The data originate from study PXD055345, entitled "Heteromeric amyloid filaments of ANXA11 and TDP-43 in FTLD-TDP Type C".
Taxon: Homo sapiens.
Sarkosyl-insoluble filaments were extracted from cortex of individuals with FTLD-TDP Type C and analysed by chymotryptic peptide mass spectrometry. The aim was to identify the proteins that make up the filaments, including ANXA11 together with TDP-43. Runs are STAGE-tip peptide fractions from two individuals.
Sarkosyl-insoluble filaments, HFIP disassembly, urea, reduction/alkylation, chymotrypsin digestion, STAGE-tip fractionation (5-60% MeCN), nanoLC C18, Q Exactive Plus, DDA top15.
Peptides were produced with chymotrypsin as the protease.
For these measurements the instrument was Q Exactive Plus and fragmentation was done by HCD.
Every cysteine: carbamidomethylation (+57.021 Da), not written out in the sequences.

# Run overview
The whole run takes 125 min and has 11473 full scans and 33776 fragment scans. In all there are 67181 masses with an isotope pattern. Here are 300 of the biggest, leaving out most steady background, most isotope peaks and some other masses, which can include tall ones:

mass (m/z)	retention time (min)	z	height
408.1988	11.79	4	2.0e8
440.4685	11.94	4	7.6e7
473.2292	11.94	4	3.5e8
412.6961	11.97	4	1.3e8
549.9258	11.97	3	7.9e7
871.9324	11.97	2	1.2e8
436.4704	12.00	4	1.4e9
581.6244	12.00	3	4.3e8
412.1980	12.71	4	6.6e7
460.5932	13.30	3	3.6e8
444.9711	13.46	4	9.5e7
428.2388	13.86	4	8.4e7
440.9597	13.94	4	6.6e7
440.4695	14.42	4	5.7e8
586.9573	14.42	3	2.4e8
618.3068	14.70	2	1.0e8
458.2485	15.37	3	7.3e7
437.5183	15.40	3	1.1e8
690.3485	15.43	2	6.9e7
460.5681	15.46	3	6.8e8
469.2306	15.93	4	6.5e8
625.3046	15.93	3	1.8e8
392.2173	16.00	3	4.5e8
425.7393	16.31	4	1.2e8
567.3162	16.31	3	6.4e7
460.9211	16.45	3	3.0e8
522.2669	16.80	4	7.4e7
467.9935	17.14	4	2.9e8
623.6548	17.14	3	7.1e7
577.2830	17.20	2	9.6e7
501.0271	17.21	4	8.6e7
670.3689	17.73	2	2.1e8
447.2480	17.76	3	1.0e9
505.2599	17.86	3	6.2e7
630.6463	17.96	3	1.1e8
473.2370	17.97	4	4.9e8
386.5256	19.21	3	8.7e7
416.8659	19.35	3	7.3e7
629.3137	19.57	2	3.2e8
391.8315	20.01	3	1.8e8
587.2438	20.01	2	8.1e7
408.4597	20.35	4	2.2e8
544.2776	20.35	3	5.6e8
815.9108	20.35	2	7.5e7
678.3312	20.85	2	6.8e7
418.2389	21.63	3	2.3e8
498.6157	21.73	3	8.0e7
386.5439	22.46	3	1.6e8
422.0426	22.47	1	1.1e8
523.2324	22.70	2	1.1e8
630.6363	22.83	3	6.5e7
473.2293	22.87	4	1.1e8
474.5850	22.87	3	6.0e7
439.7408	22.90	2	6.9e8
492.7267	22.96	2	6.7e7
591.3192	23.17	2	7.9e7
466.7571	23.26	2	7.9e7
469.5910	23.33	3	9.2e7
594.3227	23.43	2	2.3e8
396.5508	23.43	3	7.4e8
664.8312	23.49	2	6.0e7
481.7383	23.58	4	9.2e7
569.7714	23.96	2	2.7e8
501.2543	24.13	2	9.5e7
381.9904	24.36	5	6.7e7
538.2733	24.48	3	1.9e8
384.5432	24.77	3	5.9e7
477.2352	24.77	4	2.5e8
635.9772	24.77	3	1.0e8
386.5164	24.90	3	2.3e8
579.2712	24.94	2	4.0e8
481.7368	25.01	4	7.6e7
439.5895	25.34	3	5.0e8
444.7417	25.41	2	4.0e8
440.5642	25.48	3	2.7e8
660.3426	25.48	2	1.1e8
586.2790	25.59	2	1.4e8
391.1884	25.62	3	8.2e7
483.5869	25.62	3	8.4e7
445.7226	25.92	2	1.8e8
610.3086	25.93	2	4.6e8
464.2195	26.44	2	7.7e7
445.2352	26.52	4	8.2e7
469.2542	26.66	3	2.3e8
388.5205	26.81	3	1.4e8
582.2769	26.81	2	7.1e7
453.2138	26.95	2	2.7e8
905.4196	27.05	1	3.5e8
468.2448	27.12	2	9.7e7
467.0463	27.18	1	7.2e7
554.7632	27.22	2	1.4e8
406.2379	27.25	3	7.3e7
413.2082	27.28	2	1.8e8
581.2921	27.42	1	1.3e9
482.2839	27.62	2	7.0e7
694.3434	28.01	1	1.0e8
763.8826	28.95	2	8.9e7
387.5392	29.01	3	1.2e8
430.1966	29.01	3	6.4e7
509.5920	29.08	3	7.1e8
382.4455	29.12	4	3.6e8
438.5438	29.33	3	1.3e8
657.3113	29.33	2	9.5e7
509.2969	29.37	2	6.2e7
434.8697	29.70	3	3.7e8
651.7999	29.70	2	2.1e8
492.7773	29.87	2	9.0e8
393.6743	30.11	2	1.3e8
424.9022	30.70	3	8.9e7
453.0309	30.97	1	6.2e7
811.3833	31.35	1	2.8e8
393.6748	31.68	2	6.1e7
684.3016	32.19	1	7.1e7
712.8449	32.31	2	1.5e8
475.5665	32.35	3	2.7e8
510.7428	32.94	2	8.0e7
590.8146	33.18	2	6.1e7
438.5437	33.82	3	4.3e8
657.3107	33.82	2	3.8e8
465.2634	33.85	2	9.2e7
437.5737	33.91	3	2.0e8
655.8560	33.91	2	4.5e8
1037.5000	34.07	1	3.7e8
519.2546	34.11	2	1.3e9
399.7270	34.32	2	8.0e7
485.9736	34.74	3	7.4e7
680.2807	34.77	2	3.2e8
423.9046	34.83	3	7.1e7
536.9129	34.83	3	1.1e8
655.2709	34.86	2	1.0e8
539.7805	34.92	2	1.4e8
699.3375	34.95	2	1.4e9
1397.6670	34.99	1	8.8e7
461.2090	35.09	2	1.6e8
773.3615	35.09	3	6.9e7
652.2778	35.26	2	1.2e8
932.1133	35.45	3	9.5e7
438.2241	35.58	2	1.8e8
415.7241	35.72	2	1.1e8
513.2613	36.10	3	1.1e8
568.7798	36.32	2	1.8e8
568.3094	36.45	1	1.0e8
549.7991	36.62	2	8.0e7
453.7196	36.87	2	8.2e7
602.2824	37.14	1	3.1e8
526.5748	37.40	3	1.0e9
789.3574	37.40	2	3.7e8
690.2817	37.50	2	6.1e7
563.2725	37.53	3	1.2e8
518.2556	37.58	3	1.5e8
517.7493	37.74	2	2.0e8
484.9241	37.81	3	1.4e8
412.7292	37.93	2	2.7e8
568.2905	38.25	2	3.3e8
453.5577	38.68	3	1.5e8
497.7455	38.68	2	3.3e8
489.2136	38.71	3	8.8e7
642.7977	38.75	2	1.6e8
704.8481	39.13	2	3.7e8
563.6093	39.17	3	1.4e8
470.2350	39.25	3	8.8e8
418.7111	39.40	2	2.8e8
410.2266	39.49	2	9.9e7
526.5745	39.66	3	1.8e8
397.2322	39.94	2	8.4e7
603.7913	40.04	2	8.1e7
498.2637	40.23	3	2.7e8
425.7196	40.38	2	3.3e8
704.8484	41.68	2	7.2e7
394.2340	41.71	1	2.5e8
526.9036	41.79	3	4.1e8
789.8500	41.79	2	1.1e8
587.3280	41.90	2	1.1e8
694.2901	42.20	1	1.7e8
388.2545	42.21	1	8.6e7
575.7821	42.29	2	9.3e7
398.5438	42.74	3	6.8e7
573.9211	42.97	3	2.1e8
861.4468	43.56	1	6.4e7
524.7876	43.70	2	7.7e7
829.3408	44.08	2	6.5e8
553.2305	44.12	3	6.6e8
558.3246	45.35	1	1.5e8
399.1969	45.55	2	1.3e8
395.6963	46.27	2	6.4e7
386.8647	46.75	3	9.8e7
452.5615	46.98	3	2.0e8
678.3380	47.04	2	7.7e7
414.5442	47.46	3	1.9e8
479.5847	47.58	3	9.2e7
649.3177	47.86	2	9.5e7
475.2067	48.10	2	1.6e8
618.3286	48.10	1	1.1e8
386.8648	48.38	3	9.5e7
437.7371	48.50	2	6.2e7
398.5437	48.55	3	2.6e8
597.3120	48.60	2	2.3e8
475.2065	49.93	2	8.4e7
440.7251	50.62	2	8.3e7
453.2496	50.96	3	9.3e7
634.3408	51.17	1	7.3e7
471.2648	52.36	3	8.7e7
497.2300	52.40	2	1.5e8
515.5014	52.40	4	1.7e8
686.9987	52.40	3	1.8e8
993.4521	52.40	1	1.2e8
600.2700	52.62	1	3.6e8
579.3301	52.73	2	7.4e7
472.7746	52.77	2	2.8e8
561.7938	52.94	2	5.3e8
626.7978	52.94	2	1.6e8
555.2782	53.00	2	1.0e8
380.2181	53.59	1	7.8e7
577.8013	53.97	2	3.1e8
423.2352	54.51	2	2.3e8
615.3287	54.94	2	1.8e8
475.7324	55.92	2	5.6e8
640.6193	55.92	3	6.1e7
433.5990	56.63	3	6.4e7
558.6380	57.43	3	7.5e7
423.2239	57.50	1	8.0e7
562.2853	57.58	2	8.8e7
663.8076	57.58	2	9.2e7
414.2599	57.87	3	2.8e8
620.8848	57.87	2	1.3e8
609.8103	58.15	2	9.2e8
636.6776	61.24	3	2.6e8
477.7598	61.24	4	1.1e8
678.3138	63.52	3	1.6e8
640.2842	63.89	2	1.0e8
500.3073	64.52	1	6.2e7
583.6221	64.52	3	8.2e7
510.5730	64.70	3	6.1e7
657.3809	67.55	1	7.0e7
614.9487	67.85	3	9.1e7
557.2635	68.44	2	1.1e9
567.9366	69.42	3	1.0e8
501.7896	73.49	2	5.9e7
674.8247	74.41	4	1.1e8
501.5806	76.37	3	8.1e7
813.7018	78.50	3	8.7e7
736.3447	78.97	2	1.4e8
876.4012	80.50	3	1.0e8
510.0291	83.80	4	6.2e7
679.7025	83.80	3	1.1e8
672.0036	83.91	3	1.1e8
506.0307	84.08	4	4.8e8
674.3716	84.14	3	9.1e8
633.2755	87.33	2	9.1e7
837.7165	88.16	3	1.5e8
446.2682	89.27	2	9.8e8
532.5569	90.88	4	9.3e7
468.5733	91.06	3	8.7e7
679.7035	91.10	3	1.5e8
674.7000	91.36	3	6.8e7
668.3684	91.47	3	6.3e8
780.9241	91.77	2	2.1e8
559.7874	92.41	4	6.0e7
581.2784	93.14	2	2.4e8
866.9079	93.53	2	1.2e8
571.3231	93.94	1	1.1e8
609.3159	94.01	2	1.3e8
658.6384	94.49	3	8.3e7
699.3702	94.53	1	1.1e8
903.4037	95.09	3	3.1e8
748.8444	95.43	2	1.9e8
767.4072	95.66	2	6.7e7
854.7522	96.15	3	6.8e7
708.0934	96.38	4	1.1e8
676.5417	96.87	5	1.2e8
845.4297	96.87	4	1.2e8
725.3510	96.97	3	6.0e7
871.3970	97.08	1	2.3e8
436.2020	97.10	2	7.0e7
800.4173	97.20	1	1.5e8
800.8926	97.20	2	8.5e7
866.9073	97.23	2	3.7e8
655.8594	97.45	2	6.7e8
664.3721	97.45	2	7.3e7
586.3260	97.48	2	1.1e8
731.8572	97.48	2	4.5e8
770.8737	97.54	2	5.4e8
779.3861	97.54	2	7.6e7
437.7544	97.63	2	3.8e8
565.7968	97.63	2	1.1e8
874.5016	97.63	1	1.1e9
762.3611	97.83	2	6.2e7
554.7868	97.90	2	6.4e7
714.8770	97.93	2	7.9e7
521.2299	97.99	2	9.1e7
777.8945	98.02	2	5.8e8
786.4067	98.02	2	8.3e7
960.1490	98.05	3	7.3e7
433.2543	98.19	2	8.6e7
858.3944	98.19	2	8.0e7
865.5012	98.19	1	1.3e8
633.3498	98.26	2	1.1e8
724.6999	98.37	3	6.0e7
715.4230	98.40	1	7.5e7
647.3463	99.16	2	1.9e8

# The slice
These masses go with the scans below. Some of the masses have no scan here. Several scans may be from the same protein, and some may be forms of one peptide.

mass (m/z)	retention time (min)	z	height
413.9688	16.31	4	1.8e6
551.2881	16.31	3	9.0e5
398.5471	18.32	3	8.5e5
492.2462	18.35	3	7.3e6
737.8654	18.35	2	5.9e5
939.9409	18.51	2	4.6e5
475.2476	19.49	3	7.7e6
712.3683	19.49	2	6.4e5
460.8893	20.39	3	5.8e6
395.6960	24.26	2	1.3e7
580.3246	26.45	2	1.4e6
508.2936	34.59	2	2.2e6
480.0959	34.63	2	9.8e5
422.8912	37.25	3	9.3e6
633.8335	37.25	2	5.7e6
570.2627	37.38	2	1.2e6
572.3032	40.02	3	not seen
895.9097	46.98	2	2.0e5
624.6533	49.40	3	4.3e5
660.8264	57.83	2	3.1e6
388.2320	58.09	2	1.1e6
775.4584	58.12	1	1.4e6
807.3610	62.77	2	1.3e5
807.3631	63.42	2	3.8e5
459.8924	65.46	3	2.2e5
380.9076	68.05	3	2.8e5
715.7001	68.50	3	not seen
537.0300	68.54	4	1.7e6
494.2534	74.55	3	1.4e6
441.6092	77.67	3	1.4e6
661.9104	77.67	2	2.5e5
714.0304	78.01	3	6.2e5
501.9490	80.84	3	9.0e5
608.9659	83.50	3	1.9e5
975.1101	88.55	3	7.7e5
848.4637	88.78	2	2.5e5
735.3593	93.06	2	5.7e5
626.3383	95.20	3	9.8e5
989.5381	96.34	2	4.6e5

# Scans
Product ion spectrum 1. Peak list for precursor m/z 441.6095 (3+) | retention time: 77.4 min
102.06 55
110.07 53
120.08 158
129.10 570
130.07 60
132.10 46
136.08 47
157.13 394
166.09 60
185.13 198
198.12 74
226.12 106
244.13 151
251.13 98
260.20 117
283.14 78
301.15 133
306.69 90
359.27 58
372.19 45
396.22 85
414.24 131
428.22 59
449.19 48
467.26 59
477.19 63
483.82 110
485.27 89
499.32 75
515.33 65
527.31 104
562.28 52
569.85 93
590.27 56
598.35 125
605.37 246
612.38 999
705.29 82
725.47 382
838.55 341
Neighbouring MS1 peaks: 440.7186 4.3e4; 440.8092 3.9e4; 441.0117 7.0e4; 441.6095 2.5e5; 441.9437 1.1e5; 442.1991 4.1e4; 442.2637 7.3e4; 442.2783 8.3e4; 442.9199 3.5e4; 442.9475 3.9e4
Assignment: LAGDKLLPQRVL
Match confidence: 99%
Peak identities: y5+ at 612.38 | a2+ at 157.13 | y6+ at 725.47 | y7+ at 838.55 | y11++ at 605.37 | b2+ at 185.13 | int. DK at 244.13 | int. GDK at 301.15 | int. GDKL at 414.24 | b6+ at 598.35 | y8++ at 483.82 | int. PQ at 226.12 | y10++ at 569.85 | y5++ at 306.69 | b5+ at 485.27 | int. PQ-CO at 198.12 | y4+ at 515.33 | b5-H2O+ at 467.26 | y1+ at 132.10 | int. AGDK at 372.19

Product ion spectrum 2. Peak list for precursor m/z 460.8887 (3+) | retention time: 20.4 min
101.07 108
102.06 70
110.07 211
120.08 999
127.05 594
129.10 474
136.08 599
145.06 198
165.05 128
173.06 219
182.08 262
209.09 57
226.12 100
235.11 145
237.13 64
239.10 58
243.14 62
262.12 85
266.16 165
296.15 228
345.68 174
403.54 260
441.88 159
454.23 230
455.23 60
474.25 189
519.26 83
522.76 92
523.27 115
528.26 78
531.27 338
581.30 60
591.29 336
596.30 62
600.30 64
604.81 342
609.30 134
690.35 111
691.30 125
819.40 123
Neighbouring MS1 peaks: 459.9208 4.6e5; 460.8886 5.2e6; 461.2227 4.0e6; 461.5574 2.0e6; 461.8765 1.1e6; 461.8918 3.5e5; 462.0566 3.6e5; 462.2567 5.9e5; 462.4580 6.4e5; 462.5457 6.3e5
Assignment: GDFNKEVHKSGY
Match confidence: 99%
Peak identities: Imm-F at 120.08 | Imm-Y at 136.08 | y10++ at 604.81 | y9++ at 531.27 | y5+ at 591.29 | y1+ at 182.08 | y10+++ at 403.54 | y4+ at 454.23 | y5++ at 296.15 | b2+ at 173.06 | Imm-H at 110.07 | a2+ at 145.06 | y8++ at 474.25 | y6++ at 345.68 | int. HK at 266.16 | y11+++ at 441.88 | b6+ at 691.30 | y7+ at 819.40 | y6+ at 690.35 | y9-NH3++ at 522.76 | int. FN at 262.12 | b9-H2O++ at 519.26 | b9++ at 528.26 | Imm-E at 102.06 | b11++ at 600.30 | int. VH at 237.13 | y10-NH3++ at 596.30 | int. NK at 243.14 | y2+ at 239.10

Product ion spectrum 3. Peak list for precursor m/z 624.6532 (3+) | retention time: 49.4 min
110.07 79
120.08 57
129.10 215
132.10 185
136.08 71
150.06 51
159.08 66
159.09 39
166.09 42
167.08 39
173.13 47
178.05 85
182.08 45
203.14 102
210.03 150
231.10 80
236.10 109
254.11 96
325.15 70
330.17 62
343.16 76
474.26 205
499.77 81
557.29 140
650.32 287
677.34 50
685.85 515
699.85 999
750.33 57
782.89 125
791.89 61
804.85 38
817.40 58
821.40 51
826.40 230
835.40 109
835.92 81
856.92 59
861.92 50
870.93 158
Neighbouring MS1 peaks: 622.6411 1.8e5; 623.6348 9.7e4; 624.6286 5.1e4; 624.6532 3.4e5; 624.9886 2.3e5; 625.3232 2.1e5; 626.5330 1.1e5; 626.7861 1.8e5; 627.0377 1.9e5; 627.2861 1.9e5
Assignment: KRVRLDDDDEGVPSSAL
Match confidence: 90%
Peak identities: b12++ at 699.85 | b11++ at 650.32 | b15-H2O++ at 826.40 | y5+ at 474.26 | y1+ at 132.10 | b16++ at 870.93 | b9++ at 557.29 | b14-H2O++ at 782.89 | b15++ at 835.40 | y2+ at 203.14 | b8++ at 499.77 | int. PSSA at 343.16 | int. SA at 159.08 | b14++ at 791.89 | b16-H2O++ at 861.92

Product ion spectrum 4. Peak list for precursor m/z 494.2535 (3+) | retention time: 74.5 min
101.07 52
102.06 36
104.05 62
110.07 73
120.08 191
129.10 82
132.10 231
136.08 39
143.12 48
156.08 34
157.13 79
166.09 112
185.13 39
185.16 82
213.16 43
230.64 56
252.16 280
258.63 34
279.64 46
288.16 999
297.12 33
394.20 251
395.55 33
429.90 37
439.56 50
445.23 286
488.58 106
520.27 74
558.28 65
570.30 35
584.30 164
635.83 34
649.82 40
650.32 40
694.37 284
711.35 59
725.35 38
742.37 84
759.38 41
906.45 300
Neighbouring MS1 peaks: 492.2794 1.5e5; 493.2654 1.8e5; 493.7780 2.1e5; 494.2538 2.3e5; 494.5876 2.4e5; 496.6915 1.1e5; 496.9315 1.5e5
Assignment: RFRDPDLRQMF
Match confidence: 99%
Peak identities: b4++ at 288.16 | y7+ at 906.45 | y5+ at 694.37 | b6++ at 394.20 | Imm-F at 120.08 | b9-NH3++ at 584.30 | y1+ at 166.09 | prec-NH3+++ at 488.58 | b8-NH3++ at 520.27 | b4-NH3+ at 558.28 | Imm-M at 104.05 | b3++ at 230.64 | Imm-Q at 101.07 | b4-NH3++ at 279.64 | b10-NH3++ 13C at 650.32 | b10-NH3++ at 649.82 | y2+ at 297.12

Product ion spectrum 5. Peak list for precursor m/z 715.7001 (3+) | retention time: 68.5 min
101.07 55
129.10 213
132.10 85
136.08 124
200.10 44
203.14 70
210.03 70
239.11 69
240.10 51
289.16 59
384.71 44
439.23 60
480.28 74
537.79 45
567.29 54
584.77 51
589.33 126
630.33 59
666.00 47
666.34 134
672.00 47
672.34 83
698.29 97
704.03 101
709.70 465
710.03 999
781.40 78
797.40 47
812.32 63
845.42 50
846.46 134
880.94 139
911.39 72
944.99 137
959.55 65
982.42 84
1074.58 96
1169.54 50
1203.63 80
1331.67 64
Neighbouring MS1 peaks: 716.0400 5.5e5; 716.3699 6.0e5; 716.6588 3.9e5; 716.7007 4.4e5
Assignment: QQKAQMVQEDLEKTRAEL
Match confidence: 99%
Peak identities: prec-NH3+++ at 710.03 | prec-H2O+++ at 709.70 | y15++ at 880.94 | y16++ at 944.99 | y11++ at 666.34 | y7+ at 846.46 | y5+ at 589.33 | y9+ at 1074.58 | y1+ at 132.10 | y10+ at 1203.63 | y13++ at 781.40 | y8++ at 480.28 | b2-H2O+ at 239.11 | y8+ at 959.55 | y11+ at 1331.67 | b4-NH3+ at 439.23 | a1+ at 101.07 | b5-NH3+ at 567.29 | b2-NH3+ at 240.10 | b10-H2O++ at 584.77 | y14++ at 845.42 | b7-NH3+ at 797.40 | y9++ at 537.79 | int. AQ at 200.10

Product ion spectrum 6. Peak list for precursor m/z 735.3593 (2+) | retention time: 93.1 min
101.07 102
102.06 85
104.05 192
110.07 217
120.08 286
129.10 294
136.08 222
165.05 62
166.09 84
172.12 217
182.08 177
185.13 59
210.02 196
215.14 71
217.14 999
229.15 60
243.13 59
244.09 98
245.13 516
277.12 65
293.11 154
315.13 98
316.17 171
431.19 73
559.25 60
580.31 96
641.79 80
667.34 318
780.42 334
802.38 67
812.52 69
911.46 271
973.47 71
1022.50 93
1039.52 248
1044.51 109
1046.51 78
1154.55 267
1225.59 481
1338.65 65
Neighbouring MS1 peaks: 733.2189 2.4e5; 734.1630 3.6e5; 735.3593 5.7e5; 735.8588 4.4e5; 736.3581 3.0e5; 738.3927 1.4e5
Assignment: MLADQMISRIEY
Match confidence: 99%
Peak identities: a2+ at 217.14 | b2+ at 245.13 | y10+ at 1225.59 | y6+ at 780.42 | y5+ at 667.34 | y7+ at 911.46 | y9+ at 1154.55 | y8+ at 1039.52 | Imm-Y at 136.08 | Imm-M at 104.05 | y1+ at 182.08 | b3+ at 316.17 | y2-H2O+ at 293.11 | Imm-Q at 101.07 | int. ADQ at 315.13 | int. DQ at 244.09 | y4+ at 580.31 | y8-NH3+ at 1022.50 | Imm-E at 102.06 | b9+ at 1046.51 | b4+ at 431.19 | int. IE-CO at 215.14 | b5+ at 559.25 | int. LA at 185.13 | int. IE at 243.13

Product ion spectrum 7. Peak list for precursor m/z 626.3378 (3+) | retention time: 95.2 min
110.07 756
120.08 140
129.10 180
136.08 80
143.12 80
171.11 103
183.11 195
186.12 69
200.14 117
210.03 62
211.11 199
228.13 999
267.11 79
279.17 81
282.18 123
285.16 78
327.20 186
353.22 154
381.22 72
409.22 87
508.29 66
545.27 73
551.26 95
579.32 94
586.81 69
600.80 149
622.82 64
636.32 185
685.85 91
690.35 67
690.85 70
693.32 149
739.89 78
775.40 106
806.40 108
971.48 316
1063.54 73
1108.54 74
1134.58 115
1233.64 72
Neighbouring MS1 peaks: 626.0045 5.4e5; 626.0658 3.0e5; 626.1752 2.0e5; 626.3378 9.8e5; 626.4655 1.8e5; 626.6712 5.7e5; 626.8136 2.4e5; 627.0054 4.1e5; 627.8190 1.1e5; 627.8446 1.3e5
Assignment: LNVAVASLHPLTDEHIF via the M+1 peak
Match confidence: 99%
Peak identities: b2+ at 228.13 | Imm-H at 110.07 | y8+ at 971.48 | b2-NH3+ at 211.11 | b3+ at 327.20 | int. PLTDEH at 693.32 | Imm-F at 120.08 | a2+ at 200.14 | y14++ at 775.40 | int. VA at 171.11 | int. ASLH at 409.22 | y2+ at 279.17 | int. VA-CO at 143.12 | int. EH at 267.11 | int. NVA at 285.16 | y13++ at 739.89 | y9+ at 1108.54 | y4+ at 545.27 | y12++ 13C at 690.85 | y12++ at 690.35

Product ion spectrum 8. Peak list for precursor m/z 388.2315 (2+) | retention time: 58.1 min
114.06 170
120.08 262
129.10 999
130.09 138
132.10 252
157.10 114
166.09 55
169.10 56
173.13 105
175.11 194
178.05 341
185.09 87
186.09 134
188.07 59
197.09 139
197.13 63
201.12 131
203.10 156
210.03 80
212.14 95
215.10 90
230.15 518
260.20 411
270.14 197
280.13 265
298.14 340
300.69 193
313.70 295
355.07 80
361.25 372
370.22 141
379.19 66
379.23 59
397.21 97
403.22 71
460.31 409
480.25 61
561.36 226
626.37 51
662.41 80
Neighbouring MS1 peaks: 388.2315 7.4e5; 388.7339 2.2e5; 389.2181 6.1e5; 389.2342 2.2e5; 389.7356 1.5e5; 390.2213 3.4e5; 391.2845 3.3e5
Assignment: VDTVTKL
Match confidence: 95%
Peak identities: y2+ at 260.20 | y4+ at 460.31 | y3+ at 361.25 | b3-H2O+ at 298.14 | y1+ at 132.10 | y5+ at 561.36 | b2-H2O+ at 197.09 | b4-H2O+ at 397.21 | b2+ at 215.10 | prec-H2O++ at 379.23

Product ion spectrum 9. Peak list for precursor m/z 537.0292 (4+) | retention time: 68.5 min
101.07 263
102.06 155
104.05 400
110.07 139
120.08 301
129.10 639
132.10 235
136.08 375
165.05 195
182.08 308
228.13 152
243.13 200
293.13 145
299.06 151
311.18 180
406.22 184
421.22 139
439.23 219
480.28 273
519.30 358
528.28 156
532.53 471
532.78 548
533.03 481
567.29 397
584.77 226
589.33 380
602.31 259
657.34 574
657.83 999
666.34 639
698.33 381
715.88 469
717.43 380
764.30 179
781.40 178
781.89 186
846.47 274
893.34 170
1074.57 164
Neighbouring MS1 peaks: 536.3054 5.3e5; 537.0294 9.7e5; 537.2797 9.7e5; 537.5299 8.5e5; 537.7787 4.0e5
The same neutral mass as scan 5, in a different charge state and at about the same time. The peaks in common include scan 5's y1+, y5+, y7+, y8++, y9+, y11++ and y13++.
Assignment: QQKAQMVQEDLEKTRAEL
Match confidence: 99%
Peak identities: y11-NH3++ at 657.83 | y11++ at 666.34 | y11-H2O++ at 657.34 | prec-NH3++++ at 532.78 | prec-NH3++++ 13C at 533.03 | prec-H2O++++ at 532.53 | y12++ at 715.88 | Imm-M at 104.05 | b5-NH3+ at 567.29 | b6-NH3+ at 698.33 | y5+ at 589.33 | y6+ at 717.43 | y7+ at 846.47 | y8++ at 480.28 | a1+ at 101.07 | y10++ at 602.31 | y1+ at 132.10 | b10-H2O++ at 584.77 | b4-NH3+ at 439.23 | y2-H2O+ at 243.13 | y13++ 13C at 781.89 | y13++ at 781.40 | y9+ at 1074.57 | Imm-E at 102.06 | int. VQ at 228.13

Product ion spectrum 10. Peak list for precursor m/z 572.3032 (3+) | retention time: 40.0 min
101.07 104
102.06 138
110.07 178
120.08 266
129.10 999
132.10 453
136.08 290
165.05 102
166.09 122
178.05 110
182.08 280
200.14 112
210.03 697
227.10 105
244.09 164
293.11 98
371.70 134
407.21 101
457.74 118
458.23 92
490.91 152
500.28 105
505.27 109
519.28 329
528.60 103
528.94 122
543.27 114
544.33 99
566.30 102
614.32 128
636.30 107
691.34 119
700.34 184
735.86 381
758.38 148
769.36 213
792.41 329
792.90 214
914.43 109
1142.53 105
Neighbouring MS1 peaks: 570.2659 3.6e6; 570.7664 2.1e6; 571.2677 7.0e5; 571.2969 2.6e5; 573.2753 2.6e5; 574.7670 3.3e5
Assignment: AKERQEAEEAKEALL
Match confidence: 99%
Peak identities: y1+ at 132.10 | b13++ at 735.86 | b14++ at 792.41 | b12++ at 700.34 | y13++ at 758.38 | Imm-E at 102.06 | b6++ at 371.70 | b12-H2O++ at 691.34 | y10-NH3++ at 543.27 | b2+ at 200.14 | b10+ at 1142.53 | Imm-Q at 101.07 | prec-H2O+++ at 566.30 | b7++ at 407.21

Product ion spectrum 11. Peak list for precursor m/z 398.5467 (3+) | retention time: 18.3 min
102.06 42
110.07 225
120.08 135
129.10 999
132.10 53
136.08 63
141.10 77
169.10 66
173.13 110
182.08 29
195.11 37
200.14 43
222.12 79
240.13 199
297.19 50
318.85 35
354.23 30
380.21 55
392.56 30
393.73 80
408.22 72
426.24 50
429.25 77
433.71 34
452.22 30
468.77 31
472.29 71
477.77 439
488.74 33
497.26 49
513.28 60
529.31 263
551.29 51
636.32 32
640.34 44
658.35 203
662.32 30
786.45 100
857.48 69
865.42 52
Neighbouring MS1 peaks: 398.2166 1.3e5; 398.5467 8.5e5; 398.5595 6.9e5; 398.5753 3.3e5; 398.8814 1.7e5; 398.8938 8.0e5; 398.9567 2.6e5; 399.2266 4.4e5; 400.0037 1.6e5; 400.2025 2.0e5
Assignment: TVKN(deam)AQVRGGY
Match confidence: 80%
Other contenders: TVKNAQ(deam)VRGGY (10%)
Peak identities (first sequence): a2+ at 173.13 | Imm-Y at 136.08 | y8+ at 865.42 | y5+ at 551.29 | b4-H2O+ at 426.24 | y9++ at 497.26 | y9-NH3++ at 488.74 | y4+ at 452.22 | y6-NH3+ at 662.32 | y1+ at 182.08

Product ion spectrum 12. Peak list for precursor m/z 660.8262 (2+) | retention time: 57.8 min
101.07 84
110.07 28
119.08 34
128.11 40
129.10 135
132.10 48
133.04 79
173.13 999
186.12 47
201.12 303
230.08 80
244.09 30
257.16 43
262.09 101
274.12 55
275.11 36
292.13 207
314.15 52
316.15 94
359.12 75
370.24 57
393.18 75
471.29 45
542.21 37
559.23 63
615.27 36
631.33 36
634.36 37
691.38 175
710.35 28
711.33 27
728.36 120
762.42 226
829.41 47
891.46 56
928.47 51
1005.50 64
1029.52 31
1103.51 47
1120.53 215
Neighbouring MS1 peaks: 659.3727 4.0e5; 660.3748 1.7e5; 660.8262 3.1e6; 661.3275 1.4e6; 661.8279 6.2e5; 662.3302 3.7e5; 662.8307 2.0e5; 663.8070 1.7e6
Assignment: TVDNEAGKITCL
Match confidence: 99%
Peak identities: a2+ at 173.13 | b2+ at 201.12 | y7+ at 762.42 | y10+ at 1120.53 | y2+ at 292.13 | y6+ at 691.38 | int. TC at 262.09 | b3+ at 316.15 | int. DN at 230.08 | Imm-C(cam) at 133.04 | y3+ at 393.18 | int. DNE at 359.12 | y9+ at 1005.50 | b5+ at 559.23 | int. AGKI at 370.24 | y8+ at 891.46 | y2-H2O+ at 274.12 | b9+ at 928.47 | y1+ at 132.10 | int. GK at 186.12 | y10-NH3+ at 1103.51 | int. AGK at 257.16 | y5+ at 634.36 | b5-NH3+ at 542.21 | b10+ at 1029.52 | int. NE at 244.09

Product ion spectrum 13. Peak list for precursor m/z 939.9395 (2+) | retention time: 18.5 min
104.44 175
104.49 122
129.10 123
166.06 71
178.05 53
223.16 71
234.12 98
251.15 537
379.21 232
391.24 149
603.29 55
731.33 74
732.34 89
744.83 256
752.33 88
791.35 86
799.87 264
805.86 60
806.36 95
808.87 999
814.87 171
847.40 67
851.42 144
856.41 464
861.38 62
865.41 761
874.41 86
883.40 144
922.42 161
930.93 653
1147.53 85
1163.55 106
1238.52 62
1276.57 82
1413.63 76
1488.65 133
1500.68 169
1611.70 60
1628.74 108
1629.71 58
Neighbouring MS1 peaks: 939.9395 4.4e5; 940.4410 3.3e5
Assignment: none found

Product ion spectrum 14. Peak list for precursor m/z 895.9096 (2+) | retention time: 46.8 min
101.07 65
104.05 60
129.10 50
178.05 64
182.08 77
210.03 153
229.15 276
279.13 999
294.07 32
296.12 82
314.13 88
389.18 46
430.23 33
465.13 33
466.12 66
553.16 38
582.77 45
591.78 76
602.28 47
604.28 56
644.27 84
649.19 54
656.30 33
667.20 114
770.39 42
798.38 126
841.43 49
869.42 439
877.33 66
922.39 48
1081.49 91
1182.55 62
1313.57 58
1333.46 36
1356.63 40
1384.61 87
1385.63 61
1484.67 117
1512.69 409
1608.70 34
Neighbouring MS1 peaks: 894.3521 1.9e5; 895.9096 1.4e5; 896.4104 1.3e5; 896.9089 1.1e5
Assignment: RGNQEAAAAPDTMAQPY
Match confidence: 99%
Peak identities: y2+ at 279.13 | b9+ at 869.42 | b15+ at 1512.69 | b8+ at 798.38 | b11+ at 1081.49 | int. PDT at 314.13 | b14+ at 1384.61 | int. PDTMAQ at 644.27 | int. PDT-H2O at 296.12 | y1+ at 182.08 | b12++ at 591.78 | Imm-Q at 101.07 | b12+ at 1182.55 | Imm-M at 104.05 | b13+ at 1313.57 | a9+ at 841.43 | y8+ at 922.39 | b12-H2O++ at 582.77 | a8+ at 770.39 | b6+ at 656.30

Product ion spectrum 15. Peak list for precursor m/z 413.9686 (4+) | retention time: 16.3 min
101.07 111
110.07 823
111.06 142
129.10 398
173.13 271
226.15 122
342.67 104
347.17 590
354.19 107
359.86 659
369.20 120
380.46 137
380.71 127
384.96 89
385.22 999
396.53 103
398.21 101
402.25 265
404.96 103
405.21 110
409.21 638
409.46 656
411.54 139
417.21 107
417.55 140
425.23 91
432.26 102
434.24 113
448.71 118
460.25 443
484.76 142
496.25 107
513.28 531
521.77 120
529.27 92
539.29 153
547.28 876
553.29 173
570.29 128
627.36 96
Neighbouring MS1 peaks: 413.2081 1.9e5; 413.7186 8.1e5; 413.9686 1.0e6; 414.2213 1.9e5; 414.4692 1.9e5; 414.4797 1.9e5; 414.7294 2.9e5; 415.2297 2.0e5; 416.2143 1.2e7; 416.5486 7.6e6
Assignment: RIDQPKETHSIGRD via the M+1 peak
Match confidence: 99%
Peak identities: b3+ at 385.22 | y5+ at 547.28 | Imm-H at 110.07 | prec-NH3++++ at 409.46 | prec-H2O++++ at 409.21 | y3+ at 347.17 | b4+ at 513.28 | y4+ at 460.25 | b9++ at 553.29 | b8++ at 484.76 | y10++ at 570.29 | int. PK at 226.15 | b9+++ at 369.20 | y9++ at 521.77 | y8-H2O++ at 448.71 | b7++ at 434.24 | Imm-Q at 101.07 | b4-NH3+ at 496.25 | y6++ at 342.67 | b10+++ at 398.21 | y5-H2O+ at 529.27 | b7-H2O++ at 425.23

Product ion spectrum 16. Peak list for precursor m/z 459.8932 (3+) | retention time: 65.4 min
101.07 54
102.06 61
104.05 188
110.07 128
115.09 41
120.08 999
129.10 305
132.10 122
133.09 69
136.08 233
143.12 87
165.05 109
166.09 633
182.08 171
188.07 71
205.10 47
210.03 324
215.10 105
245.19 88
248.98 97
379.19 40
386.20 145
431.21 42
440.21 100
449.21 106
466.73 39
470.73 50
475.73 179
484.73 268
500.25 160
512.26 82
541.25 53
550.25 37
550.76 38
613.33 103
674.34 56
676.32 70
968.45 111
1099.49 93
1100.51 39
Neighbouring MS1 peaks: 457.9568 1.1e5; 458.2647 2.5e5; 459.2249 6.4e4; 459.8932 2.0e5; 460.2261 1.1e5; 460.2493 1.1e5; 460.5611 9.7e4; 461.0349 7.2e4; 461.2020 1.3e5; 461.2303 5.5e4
Assignment: KMHSPQTSAMLF
Match confidence: 90%
Peak identities: Imm-F at 120.08 | y1+ at 166.09 | b9++ at 484.73 | Imm-M at 104.05 | b9-H2O++ at 475.73 | Imm-H at 110.07 | b9+ at 968.45 | b8++ at 449.21 | b8-H2O++ at 440.21 | b10+ at 1099.49 | Imm-Q at 101.07 | b10-H2O++ at 541.25 | b3-H2O+ at 379.19 | y10-H2O+ at 1100.51 | y10-H2O++ at 550.76 | b10++ at 550.25

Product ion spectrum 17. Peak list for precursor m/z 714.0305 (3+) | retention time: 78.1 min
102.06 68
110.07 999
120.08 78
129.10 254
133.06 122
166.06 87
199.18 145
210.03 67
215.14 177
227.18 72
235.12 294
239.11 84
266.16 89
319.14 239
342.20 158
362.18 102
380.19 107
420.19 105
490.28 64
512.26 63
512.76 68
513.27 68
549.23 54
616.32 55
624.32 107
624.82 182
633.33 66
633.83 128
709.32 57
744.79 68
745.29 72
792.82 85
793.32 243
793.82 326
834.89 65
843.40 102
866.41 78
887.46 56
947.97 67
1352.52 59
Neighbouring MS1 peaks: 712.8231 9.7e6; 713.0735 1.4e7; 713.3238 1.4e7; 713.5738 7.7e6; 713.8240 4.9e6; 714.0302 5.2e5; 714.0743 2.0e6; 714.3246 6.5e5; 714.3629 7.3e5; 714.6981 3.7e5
Assignment: LLDLPEKDEEEVERAQIN
Match confidence: 90%
Peak identities: b3+ at 342.20 | a2+ at 199.18 | y1+ at 133.06 | y14++ at 843.40 | b2+ at 227.18 | Imm-E at 102.06 | b16++ at 947.97 | y14-NH3++ at 834.89

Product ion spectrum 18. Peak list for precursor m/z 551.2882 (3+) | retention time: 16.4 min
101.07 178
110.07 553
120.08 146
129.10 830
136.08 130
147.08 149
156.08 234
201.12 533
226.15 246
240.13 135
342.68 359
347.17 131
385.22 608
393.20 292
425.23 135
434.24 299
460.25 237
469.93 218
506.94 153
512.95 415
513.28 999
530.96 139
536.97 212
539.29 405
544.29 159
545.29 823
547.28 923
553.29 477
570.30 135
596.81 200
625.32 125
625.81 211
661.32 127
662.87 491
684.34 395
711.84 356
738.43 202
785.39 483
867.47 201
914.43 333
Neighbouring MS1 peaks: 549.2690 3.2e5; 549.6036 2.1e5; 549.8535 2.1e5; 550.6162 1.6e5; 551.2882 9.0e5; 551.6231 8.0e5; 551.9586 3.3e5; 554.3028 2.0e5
Assignment: RIDQPKETHSIGRD
Match confidence: 99%
Peak identities: b4+ at 513.28 | y5+ at 547.28 | prec-H2O+++ at 545.29 | b3+ at 385.22 | Imm-H at 110.07 | int. SI at 201.12 | y7+ at 785.39 | b9++ at 553.29 | y6+ at 684.34 | y6++ at 342.68 | y8+ at 914.43 | b7++ at 434.24 | y7++ at 393.20 | int. PK at 226.15 | y4+ at 460.25 | y11-NH3++ at 625.81 | b6+ at 738.43 | b7+ at 867.47 | b10++ at 596.81 | Imm-Q at 101.07 | b9-H2O++ at 544.29 | b7-H2O++ at 425.23 | y10++ at 570.30 | y3+ at 347.17 | y11-H2O++ at 625.32

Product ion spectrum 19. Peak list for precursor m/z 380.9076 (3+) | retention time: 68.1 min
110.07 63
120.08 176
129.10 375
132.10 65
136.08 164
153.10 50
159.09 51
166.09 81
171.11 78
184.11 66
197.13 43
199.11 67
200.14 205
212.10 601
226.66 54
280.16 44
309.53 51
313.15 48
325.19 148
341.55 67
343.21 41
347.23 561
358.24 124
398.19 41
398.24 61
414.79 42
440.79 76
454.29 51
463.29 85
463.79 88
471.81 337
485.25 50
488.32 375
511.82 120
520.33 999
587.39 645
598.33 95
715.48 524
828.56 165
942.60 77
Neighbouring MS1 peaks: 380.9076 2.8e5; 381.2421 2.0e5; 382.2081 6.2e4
Assignment: TPNIKVSRLL
Match confidence: 99%
Peak identities: y9++ at 520.33 | y5+ at 587.39 | int. PN at 212.10 | y9+++ at 347.23 | y6+ at 715.48 | y4+ at 488.32 | y8++ at 471.81 | y7+ at 828.56 | int. PNI at 325.19 | y6++ at 358.24 | y9-NH3++ at 511.82 | y8-NH3++ at 463.29 | a2+ at 171.11 | y8+ at 942.60 | b2+ at 199.11 | int. PN-CO at 184.11 | y1+ at 132.10 | b3+ at 313.15 | y7++ at 414.79 | int. VSR at 343.21

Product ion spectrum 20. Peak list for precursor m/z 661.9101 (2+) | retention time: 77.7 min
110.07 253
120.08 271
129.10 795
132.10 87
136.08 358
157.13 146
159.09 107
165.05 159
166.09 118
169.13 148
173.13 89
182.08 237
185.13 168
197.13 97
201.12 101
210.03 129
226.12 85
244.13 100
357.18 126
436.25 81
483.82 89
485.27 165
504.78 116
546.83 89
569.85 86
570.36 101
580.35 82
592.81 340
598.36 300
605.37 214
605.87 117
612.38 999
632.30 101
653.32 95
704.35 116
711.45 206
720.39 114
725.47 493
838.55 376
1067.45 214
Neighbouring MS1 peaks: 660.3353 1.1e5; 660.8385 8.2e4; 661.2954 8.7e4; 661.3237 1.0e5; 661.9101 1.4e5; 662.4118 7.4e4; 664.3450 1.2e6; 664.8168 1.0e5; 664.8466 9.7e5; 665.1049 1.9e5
Same neutral mass as scan 1, in a different charge state and at about the same time. Recurring here: that scan's b6+, y1+, y5+, y6+, y7+, y8++, y10++ and y11++.
Assignment: LAGDKLLPQRVL
Match confidence: 99%
Peak identities: y5+ at 612.38 | y6+ at 725.47 | y7+ at 838.55 | b6+ at 598.36 | y11++ at 605.37 | b7+ at 711.45 | b2+ at 185.13 | b5+ at 485.27 | a2+ at 157.13 | b4+ at 357.18 | y10++ 13C at 570.36 | int. DK at 244.13 | b10++ at 546.83 | y8++ at 483.82 | y1+ at 132.10 | y10++ at 569.85 | int. PQ at 226.12 | b6-H2O+ at 580.35

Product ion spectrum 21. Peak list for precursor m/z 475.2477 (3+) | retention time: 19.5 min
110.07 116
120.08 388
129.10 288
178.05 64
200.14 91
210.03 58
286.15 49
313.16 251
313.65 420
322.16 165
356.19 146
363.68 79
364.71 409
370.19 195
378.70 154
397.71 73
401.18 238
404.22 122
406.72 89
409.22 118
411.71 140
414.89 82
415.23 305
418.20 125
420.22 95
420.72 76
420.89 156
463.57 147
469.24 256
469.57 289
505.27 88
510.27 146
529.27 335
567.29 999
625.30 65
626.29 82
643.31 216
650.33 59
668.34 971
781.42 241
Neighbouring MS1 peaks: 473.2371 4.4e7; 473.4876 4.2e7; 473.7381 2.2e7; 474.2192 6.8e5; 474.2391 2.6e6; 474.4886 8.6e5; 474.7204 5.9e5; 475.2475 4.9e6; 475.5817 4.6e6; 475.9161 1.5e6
Assignment: REDKNLTGTARY
Match confidence: 99%
Peak identities: y5+ at 567.29 | y6+ at 668.34 | b5-NH3++ at 313.65 | b4+ at 529.27 | prec-NH3+++ at 469.57 | prec-H2O+++ at 469.24 | b5-H2O++ at 313.16 | y7+ at 781.42 | b3+ at 401.18 | b5+ at 643.31 | b6-NH3++ at 370.19 | b5++ at 322.16 | b6++ at 378.70 | y4+ at 510.27 | y3+ at 409.22 | b7-H2O++ at 420.22 | b5-NH3+ at 626.29 | b7-NH3++ at 420.72 | b5-H2O+ at 625.30 | y6-H2O+ at 650.33 | b2+ at 286.15

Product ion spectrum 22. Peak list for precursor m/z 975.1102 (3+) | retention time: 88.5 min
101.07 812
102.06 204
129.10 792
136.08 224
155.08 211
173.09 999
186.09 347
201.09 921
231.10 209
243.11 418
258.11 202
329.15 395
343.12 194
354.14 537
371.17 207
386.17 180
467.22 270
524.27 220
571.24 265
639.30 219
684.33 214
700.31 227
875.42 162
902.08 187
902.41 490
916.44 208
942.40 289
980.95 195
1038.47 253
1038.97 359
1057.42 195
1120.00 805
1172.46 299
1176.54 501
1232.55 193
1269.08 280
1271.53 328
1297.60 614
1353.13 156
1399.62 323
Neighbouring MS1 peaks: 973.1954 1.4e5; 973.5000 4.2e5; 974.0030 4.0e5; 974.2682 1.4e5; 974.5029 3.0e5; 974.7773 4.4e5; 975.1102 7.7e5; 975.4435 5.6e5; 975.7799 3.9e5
Assignment: AEQGGQIYDEGYLVKVDDSSEDKTEF via the M+1 peak
Match confidence: 99%
Peak identities: a2+ at 173.09 | b2+ at 201.09 | Imm-Q at 101.07 | y19++ at 1120.00 | y23++ at 1297.60 | y20++ at 1176.54 | int. QGG at 243.11 | b3+ at 329.15 | y18++ 13C at 1038.97 | int. QG at 186.09 | y11+ at 1271.53 | y12+ at 1399.62 | y10+ at 1172.46 | y8+ at 942.40 | y22++ at 1269.08 | b6+ at 571.24 | y18++ at 1038.47 | y12++ at 700.31 | Imm-Y at 136.08 | y4+ at 524.27 | y5+ at 639.30 | b7+ at 684.33 | int. TE at 231.10 | y16++ at 916.44 | int. QGGQ at 371.17 | Imm-E at 102.06 | int. EQ at 258.11 | y9+ at 1057.42 | y17++ at 980.95 | b4+ at 386.17

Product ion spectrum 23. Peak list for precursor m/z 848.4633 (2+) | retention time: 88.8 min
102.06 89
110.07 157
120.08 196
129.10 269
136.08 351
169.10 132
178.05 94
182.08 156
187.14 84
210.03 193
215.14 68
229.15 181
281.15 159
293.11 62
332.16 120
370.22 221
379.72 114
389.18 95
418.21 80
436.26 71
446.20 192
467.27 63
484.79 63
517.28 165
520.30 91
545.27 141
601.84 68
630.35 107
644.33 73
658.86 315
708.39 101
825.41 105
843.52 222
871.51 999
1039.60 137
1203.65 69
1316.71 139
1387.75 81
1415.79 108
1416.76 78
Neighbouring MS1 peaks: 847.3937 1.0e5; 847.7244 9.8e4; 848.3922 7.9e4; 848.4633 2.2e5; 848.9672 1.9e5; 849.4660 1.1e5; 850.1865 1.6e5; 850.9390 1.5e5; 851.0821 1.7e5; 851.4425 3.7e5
Assignment: RAAAPPPPIPAYGGVVY
Match confidence: 99%
Peak identities: b9+ at 871.51 | Imm-Y at 136.08 | b14++ at 658.86 | a9+ at 843.52 | b4+ at 370.22 | int. PAYGG at 446.20 | y2+ at 281.15 | y1+ at 182.08 | int. PAYGGV at 545.27 | b14+ at 1316.71 | b11+ at 1039.60 | int. AP at 169.10 | int. PAY at 332.16 | b8++ at 379.72 | b15+ at 1415.79 | b13++ at 630.35 | y8+ at 825.41 | b15++ at 708.39 | int. PAYG at 389.18 | b11++ at 520.30 | b9++ at 436.26 | b12++ at 601.84 | b5+ at 467.27 | b10++ at 484.79

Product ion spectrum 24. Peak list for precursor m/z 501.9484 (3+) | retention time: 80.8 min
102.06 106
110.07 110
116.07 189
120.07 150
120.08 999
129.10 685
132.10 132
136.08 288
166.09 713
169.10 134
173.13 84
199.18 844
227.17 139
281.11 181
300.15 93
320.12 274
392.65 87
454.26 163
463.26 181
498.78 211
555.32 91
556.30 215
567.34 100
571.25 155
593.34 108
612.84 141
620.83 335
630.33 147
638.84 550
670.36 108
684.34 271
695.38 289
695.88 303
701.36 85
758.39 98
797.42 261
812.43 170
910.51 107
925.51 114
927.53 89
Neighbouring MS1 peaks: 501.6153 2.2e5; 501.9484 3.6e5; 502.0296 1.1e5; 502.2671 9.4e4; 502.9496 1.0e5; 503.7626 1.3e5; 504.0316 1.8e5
Assignment: LINRNGELKLADF via the M+1 peak
Match confidence: 99%
Peak identities: Imm-F at 120.08 | a2+ at 199.18 | y1+ at 166.09 | y11++ at 638.84 | y12++ 13C at 695.88 | y12++ at 695.38 | b7+ at 797.42 | y2+ at 281.11 | y11-NH3++ at 630.33 | b2+ at 227.17 | y5+ at 593.34 | b8+ at 910.51 | Imm-E at 102.06 | b10-H2O++ at 567.34 | int. GEL at 300.15

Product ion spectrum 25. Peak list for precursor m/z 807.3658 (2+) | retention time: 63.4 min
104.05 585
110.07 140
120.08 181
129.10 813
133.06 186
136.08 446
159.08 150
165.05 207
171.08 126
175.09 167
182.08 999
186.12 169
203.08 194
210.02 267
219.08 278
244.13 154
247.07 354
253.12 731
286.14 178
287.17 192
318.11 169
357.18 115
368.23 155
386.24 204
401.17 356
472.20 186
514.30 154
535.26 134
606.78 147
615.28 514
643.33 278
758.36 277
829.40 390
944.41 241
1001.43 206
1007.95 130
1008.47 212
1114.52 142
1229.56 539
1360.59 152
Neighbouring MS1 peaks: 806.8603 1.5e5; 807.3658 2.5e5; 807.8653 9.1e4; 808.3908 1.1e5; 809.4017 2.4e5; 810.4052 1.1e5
Assignment: TGKVGAEDADGIDMAY via the M+1 peak
Match confidence: 99%
Peak identities: y1+ at 182.08 | y2+ at 253.12 | Imm-M at 104.05 | b13+ at 1229.56 | b13++ at 615.28 | Imm-Y at 136.08 | b9+ at 829.40 | int. DGID at 401.17 | int. DM at 247.07 | b7+ at 643.33 | int. DM-CO at 219.08 | b8+ at 758.36 | b10+ at 944.41 | b11+ at 1001.43 | b4+ at 386.24 | int. MA at 203.08 | b3+ at 287.17 | int. DGI at 286.14 | int. GK at 186.12 | int. DMA at 318.11 | int. MA-CO at 175.09 | b4-H2O+ at 368.23 | b6+ at 514.30 | b14+ at 1360.59 | b2+ at 159.08 | b13-NH3++ at 606.78 | b12+ at 1114.52 | int. VGAE at 357.18

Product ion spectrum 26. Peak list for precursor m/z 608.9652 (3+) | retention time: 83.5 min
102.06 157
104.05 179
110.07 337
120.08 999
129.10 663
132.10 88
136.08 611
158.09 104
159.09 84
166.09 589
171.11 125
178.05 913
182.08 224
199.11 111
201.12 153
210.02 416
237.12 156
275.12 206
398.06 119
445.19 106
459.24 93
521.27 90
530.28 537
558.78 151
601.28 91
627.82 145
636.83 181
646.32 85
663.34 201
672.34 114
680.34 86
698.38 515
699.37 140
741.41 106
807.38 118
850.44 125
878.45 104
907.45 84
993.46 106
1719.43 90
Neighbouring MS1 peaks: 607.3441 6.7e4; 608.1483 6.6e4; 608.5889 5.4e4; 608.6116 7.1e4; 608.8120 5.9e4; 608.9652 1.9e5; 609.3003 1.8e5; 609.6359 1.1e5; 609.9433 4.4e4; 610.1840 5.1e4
Assignment: HHALAPAPTYGVGAMNAF
Match confidence: 99%
Peak identities: Imm-F at 120.08 | Imm-Y at 136.08 | y1+ at 166.09 | b5+ at 530.28 | b7+ at 698.38 | Imm-H at 110.07 | b2+ at 275.12 | b14-H2O++ at 663.34 | b13++ at 636.83 | Imm-M at 104.05 | y2+ at 237.12 | b11++ at 558.78 | b13-H2O++ at 627.82 | int. PT-CO at 171.11 | b14++ at 672.34 | int. PT at 199.11 | b9-H2O+ at 878.45 | b4+ at 459.24 | b10-H2O++ at 521.27

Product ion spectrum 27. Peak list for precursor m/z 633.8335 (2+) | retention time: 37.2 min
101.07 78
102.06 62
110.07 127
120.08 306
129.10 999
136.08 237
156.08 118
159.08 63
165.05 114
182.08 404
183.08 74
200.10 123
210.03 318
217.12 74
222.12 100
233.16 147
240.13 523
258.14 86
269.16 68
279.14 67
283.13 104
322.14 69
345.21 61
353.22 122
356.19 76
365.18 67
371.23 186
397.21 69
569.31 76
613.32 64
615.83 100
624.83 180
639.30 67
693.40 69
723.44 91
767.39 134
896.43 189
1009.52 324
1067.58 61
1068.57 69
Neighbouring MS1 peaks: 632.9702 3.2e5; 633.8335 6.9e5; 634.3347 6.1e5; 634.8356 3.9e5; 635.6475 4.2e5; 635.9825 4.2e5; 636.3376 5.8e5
Assignment: EKLEKIGEGTY
Match confidence: 99%
Peak identities: b2-H2O+ at 240.13 | y1+ at 182.08 | y9+ at 1009.52 | Imm-Y at 136.08 | y8+ at 896.43 | b3+ at 371.23 | prec-H2O++ at 624.83 | y7+ at 767.39 | b3-H2O+ at 353.22 | y2+ at 283.13 | b6-H2O+ at 723.44 | b2+ at 258.14 | y10++ at 569.31 | y3-H2O+ at 322.14 | b10-NH3+ at 1068.57 | y6+ at 639.30 | int. GT at 159.08 | a1+ at 102.06 | b10-H2O+ at 1067.58

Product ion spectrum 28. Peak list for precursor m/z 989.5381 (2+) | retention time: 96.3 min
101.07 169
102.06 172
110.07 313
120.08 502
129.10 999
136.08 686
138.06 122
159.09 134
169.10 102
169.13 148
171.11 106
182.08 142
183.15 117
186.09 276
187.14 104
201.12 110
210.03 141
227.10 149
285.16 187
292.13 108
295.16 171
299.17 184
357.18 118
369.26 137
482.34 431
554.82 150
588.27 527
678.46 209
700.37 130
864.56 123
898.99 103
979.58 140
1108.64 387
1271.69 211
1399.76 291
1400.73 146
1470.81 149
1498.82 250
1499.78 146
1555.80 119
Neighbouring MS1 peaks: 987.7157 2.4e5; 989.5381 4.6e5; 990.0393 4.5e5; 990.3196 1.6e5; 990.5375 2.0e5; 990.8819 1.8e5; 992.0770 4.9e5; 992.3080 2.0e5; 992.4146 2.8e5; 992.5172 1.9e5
Assignment: RVILPVSVDEYQVGQLY
Match confidence: 99%
Peak identities: Imm-Y at 136.08 | b4+ at 482.34 | b10+ at 1108.64 | b12+ at 1399.76 | b13+ at 1498.82 | b11+ at 1271.69 | b6+ at 678.46 | int. QVG at 285.16 | int. GQL at 299.17 | Imm-E at 102.06 | y2+ at 295.16 | Imm-Q at 101.07 | b10++ at 554.82 | y1+ at 182.08 | b9+ at 979.58 | b3+ at 369.26 | b12++ at 700.37 | b8+ at 864.56 | b16++ at 898.99

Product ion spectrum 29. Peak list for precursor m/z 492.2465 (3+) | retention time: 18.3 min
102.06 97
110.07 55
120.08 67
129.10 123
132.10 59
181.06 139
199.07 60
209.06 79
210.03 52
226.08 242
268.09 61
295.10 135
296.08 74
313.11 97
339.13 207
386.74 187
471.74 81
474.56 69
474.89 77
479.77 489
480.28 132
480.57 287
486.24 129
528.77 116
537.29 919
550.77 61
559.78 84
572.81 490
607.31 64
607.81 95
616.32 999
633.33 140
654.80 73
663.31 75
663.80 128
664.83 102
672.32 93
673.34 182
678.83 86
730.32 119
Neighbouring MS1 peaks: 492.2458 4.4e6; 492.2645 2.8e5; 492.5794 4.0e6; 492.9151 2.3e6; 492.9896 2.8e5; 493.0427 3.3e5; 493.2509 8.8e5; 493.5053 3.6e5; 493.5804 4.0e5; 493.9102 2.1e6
Assignment: ENSADADRAREKL
Match confidence: 99%
Peak identities: y11++ at 616.32 | y9++ at 537.29 | y10++ at 572.81 | y8++ at 479.77 | b2-H2O+ at 226.08 | y6++ at 386.74 | y12++ at 673.34 | prec-H2O+++ at 486.24 | b12-NH3++ at 663.80 | y9-NH3++ at 528.77 | y12-NH3++ at 664.83 | b3-H2O+ at 313.11 | a1+ at 102.06 | y11-NH3++ at 607.81 | b12++ at 672.32 | b12-H2O++ at 663.31 | y11-H2O++ at 607.31 | y1+ at 132.10

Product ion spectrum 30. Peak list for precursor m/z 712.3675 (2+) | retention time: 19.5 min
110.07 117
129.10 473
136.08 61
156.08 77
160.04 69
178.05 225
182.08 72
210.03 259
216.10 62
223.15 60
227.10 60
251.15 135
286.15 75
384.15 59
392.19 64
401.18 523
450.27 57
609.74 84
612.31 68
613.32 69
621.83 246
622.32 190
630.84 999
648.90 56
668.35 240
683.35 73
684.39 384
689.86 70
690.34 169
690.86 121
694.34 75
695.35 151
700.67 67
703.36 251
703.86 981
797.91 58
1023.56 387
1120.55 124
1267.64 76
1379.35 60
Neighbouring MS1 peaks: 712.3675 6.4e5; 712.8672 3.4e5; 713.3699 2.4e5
Assignment: REDKNLTGTARY
Match confidence: 90%
Peak identities: prec-NH3++ at 703.86 | b3+ at 401.18 | y9+ at 1023.56 | prec-H2O++ at 703.36 | b11++ at 621.83 | y11+ at 1267.64 | b2+ at 286.15 | y1+ at 182.08 | y3-NH3+ at 392.19 | Imm-Y at 136.08 | b3-NH3+ at 384.15

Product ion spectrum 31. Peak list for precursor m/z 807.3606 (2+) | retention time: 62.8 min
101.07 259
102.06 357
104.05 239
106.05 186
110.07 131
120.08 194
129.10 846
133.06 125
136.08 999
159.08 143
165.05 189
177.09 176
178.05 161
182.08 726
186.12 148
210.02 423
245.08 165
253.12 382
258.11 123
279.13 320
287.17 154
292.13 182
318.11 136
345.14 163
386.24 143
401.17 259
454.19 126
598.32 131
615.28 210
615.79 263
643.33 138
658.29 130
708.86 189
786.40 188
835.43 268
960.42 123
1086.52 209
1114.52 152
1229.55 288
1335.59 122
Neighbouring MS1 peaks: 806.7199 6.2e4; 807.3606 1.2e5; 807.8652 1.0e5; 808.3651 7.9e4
Assignment: TGKVGAEDADGIDMAY via the M+1 peak
Match confidence: 99%
Peak identities: Imm-Y at 136.08 | y1+ at 182.08 | y2+ at 253.12 | Imm-E at 102.06 | b13+ at 1229.55 | b13++ 13C at 615.79 | int. DGID at 401.17 | Imm-M at 104.05 | b13++ at 615.28 | b3+ at 287.17 | b12+ at 1114.52 | b2+ at 159.08 | b4+ at 386.24 | b7+ at 643.33 | int. DMA at 318.11 | int. GAE at 258.11

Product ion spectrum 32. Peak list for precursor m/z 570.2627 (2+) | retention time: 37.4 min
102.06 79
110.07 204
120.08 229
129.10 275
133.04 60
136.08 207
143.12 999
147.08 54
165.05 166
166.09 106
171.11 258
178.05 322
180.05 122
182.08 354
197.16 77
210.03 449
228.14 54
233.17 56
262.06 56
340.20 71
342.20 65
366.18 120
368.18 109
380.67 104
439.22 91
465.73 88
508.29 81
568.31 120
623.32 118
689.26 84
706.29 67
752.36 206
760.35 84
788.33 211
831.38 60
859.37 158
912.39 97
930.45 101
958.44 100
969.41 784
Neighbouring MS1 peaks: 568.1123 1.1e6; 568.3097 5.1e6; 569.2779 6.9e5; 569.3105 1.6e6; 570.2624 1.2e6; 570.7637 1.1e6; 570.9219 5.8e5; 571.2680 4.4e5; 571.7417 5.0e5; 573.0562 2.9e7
Assignment: GIGCEDRAVY
Match confidence: 99%
Peak identities: a2+ at 143.12 | y8+ at 969.41 | y1+ at 182.08 | b2+ at 171.11 | b7+ at 788.33 | Imm-Y at 136.08 | y6+ at 752.36 | b8+ at 859.37 | y5+ at 623.32 | a9+ at 930.45 | b9+ at 958.44 | y7+ at 912.39 | a7+ at 760.35 | y4+ at 508.29 | Imm-E at 102.06 | a8+ at 831.38 | Imm-C(cam) at 133.04 | b3+ at 228.14

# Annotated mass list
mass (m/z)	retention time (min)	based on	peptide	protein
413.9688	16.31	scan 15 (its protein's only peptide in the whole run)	RIDQPKETHSIGRD via the M+1 peak	C11orf54 (rests on one peptide)
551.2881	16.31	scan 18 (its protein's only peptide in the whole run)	RIDQPKETHSIGRD	C11orf54 (rests on one peptide)
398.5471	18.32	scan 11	TVKN(deam)AQVRGGY (site uncertain)	AARS1
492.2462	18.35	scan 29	ENSADADRAREKL	RBFOX1 (or a close relative)
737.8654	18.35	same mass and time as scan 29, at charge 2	ENSADADRAREKL	RBFOX1 (or a close relative)
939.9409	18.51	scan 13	not assigned	-
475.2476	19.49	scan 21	REDKNLTGTARY	CSNK1A1
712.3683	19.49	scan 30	REDKNLTGTARY	CSNK1A1
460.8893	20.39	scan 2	GDFNKEVHKSGY	MSN
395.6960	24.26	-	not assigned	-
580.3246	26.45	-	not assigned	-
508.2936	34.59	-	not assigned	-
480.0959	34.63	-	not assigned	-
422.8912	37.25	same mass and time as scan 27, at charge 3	EKLEKIGEGTY	CDK5
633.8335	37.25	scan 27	EKLEKIGEGTY	CDK5
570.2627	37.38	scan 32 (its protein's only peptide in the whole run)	GIGCEDRAVY	TECPR1 (rests on one peptide)
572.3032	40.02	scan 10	AKERQEAEEAKEALL	MSN
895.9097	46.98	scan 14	RGNQEAAAAPDTMAQPY	RBFOX1
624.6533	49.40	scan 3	KRVRLDDDDEGVPSSAL	CDK5
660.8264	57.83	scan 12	TVDNEAGKITCL	AARS1
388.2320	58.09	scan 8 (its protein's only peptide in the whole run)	VDTVTKL	PADI6 (rests on one peptide)
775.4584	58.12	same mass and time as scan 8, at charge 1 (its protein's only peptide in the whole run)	VDTVTKL	PADI6 (rests on one peptide)
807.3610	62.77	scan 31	TGKVGAEDADGIDMAY via the M+1 peak	AARS1
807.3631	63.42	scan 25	TGKVGAEDADGIDMAY via the M+1 peak	AARS1
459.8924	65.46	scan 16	KMHSPQTSAMLF	AARS1
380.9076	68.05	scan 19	TPNIKVSRLL	TANC2
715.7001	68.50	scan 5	QQKAQMVQEDLEKTRAEL	MSN
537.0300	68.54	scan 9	QQKAQMVQEDLEKTRAEL	MSN
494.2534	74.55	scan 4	RFRDPDLRQMF	RBFOX1 (or a close relative)
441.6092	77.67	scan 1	LAGDKLLPQRVL	MSN
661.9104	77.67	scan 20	LAGDKLLPQRVL	MSN
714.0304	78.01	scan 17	LLDLPEKDEEEVERAQIN	TANC2
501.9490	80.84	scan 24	LINRNGELKLADF via the M+1 peak	CDK5
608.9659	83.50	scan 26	HHALAPAPTYGVGAMNAF	RBFOX1
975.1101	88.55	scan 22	AEQGGQIYDEGYLVKVDDSSEDKTEF via the M+1 peak	AARS1
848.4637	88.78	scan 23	RAAAPPPPIPAYGGVVY	RBFOX1
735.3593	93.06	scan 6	MLADQMISRIEY	CSNK1A1 (or a close relative)
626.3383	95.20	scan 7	LNVAVASLHPLTDEHIF via the M+1 peak	TANC2
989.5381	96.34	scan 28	RVILPVSVDEYQVGQLY	PITPNA

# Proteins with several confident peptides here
- Scans 1, 2, 5, 9, 10 and 20: 4 peptides of Moesin (MSN, P26038). These scans cover residues 135-158, 390-404 and 446-463 of its 577 residues.
- Scans 3, 24 and 27: 3 peptides of Cyclin-dependent kinase 5 (CDK5, Q00535). These scans cover residues 5-15, 33-49 and 133-145 of its 292 residues.
- Scans 4, 14, 23, 26 and 29: 5 peptides of RNA binding protein fox-1 homolog 1 (RBFOX1, Q9NWB1). These scans cover residues 9-25, 127-137, 164-176, 284-300 and 343-360 of its 397 residues. 2 of the peptides could also come from a close relative.
- Scans 6, 21 and 30: 2 peptides of Casein kinase I isoform alpha (CSNK1A1, P48729). These scans cover residues 115-126 and 176-187 of its 337 residues. 1 of the peptides could also come from a close relative.
- Scans 7, 17 and 19: 3 peptides of Protein TANC2 (TANC2, Q9HCD6). These scans cover residues 708-724, 860-869 and 1010-1027 of its 1990 residues.
- Scans 11, 12, 16, 22, 25 and 31: 5 peptides of Alanine--tRNA ligase, cytoplasmic (AARS1, P49588). These scans cover residues 280-295, 536-572 and 879-902 of its 968 residues.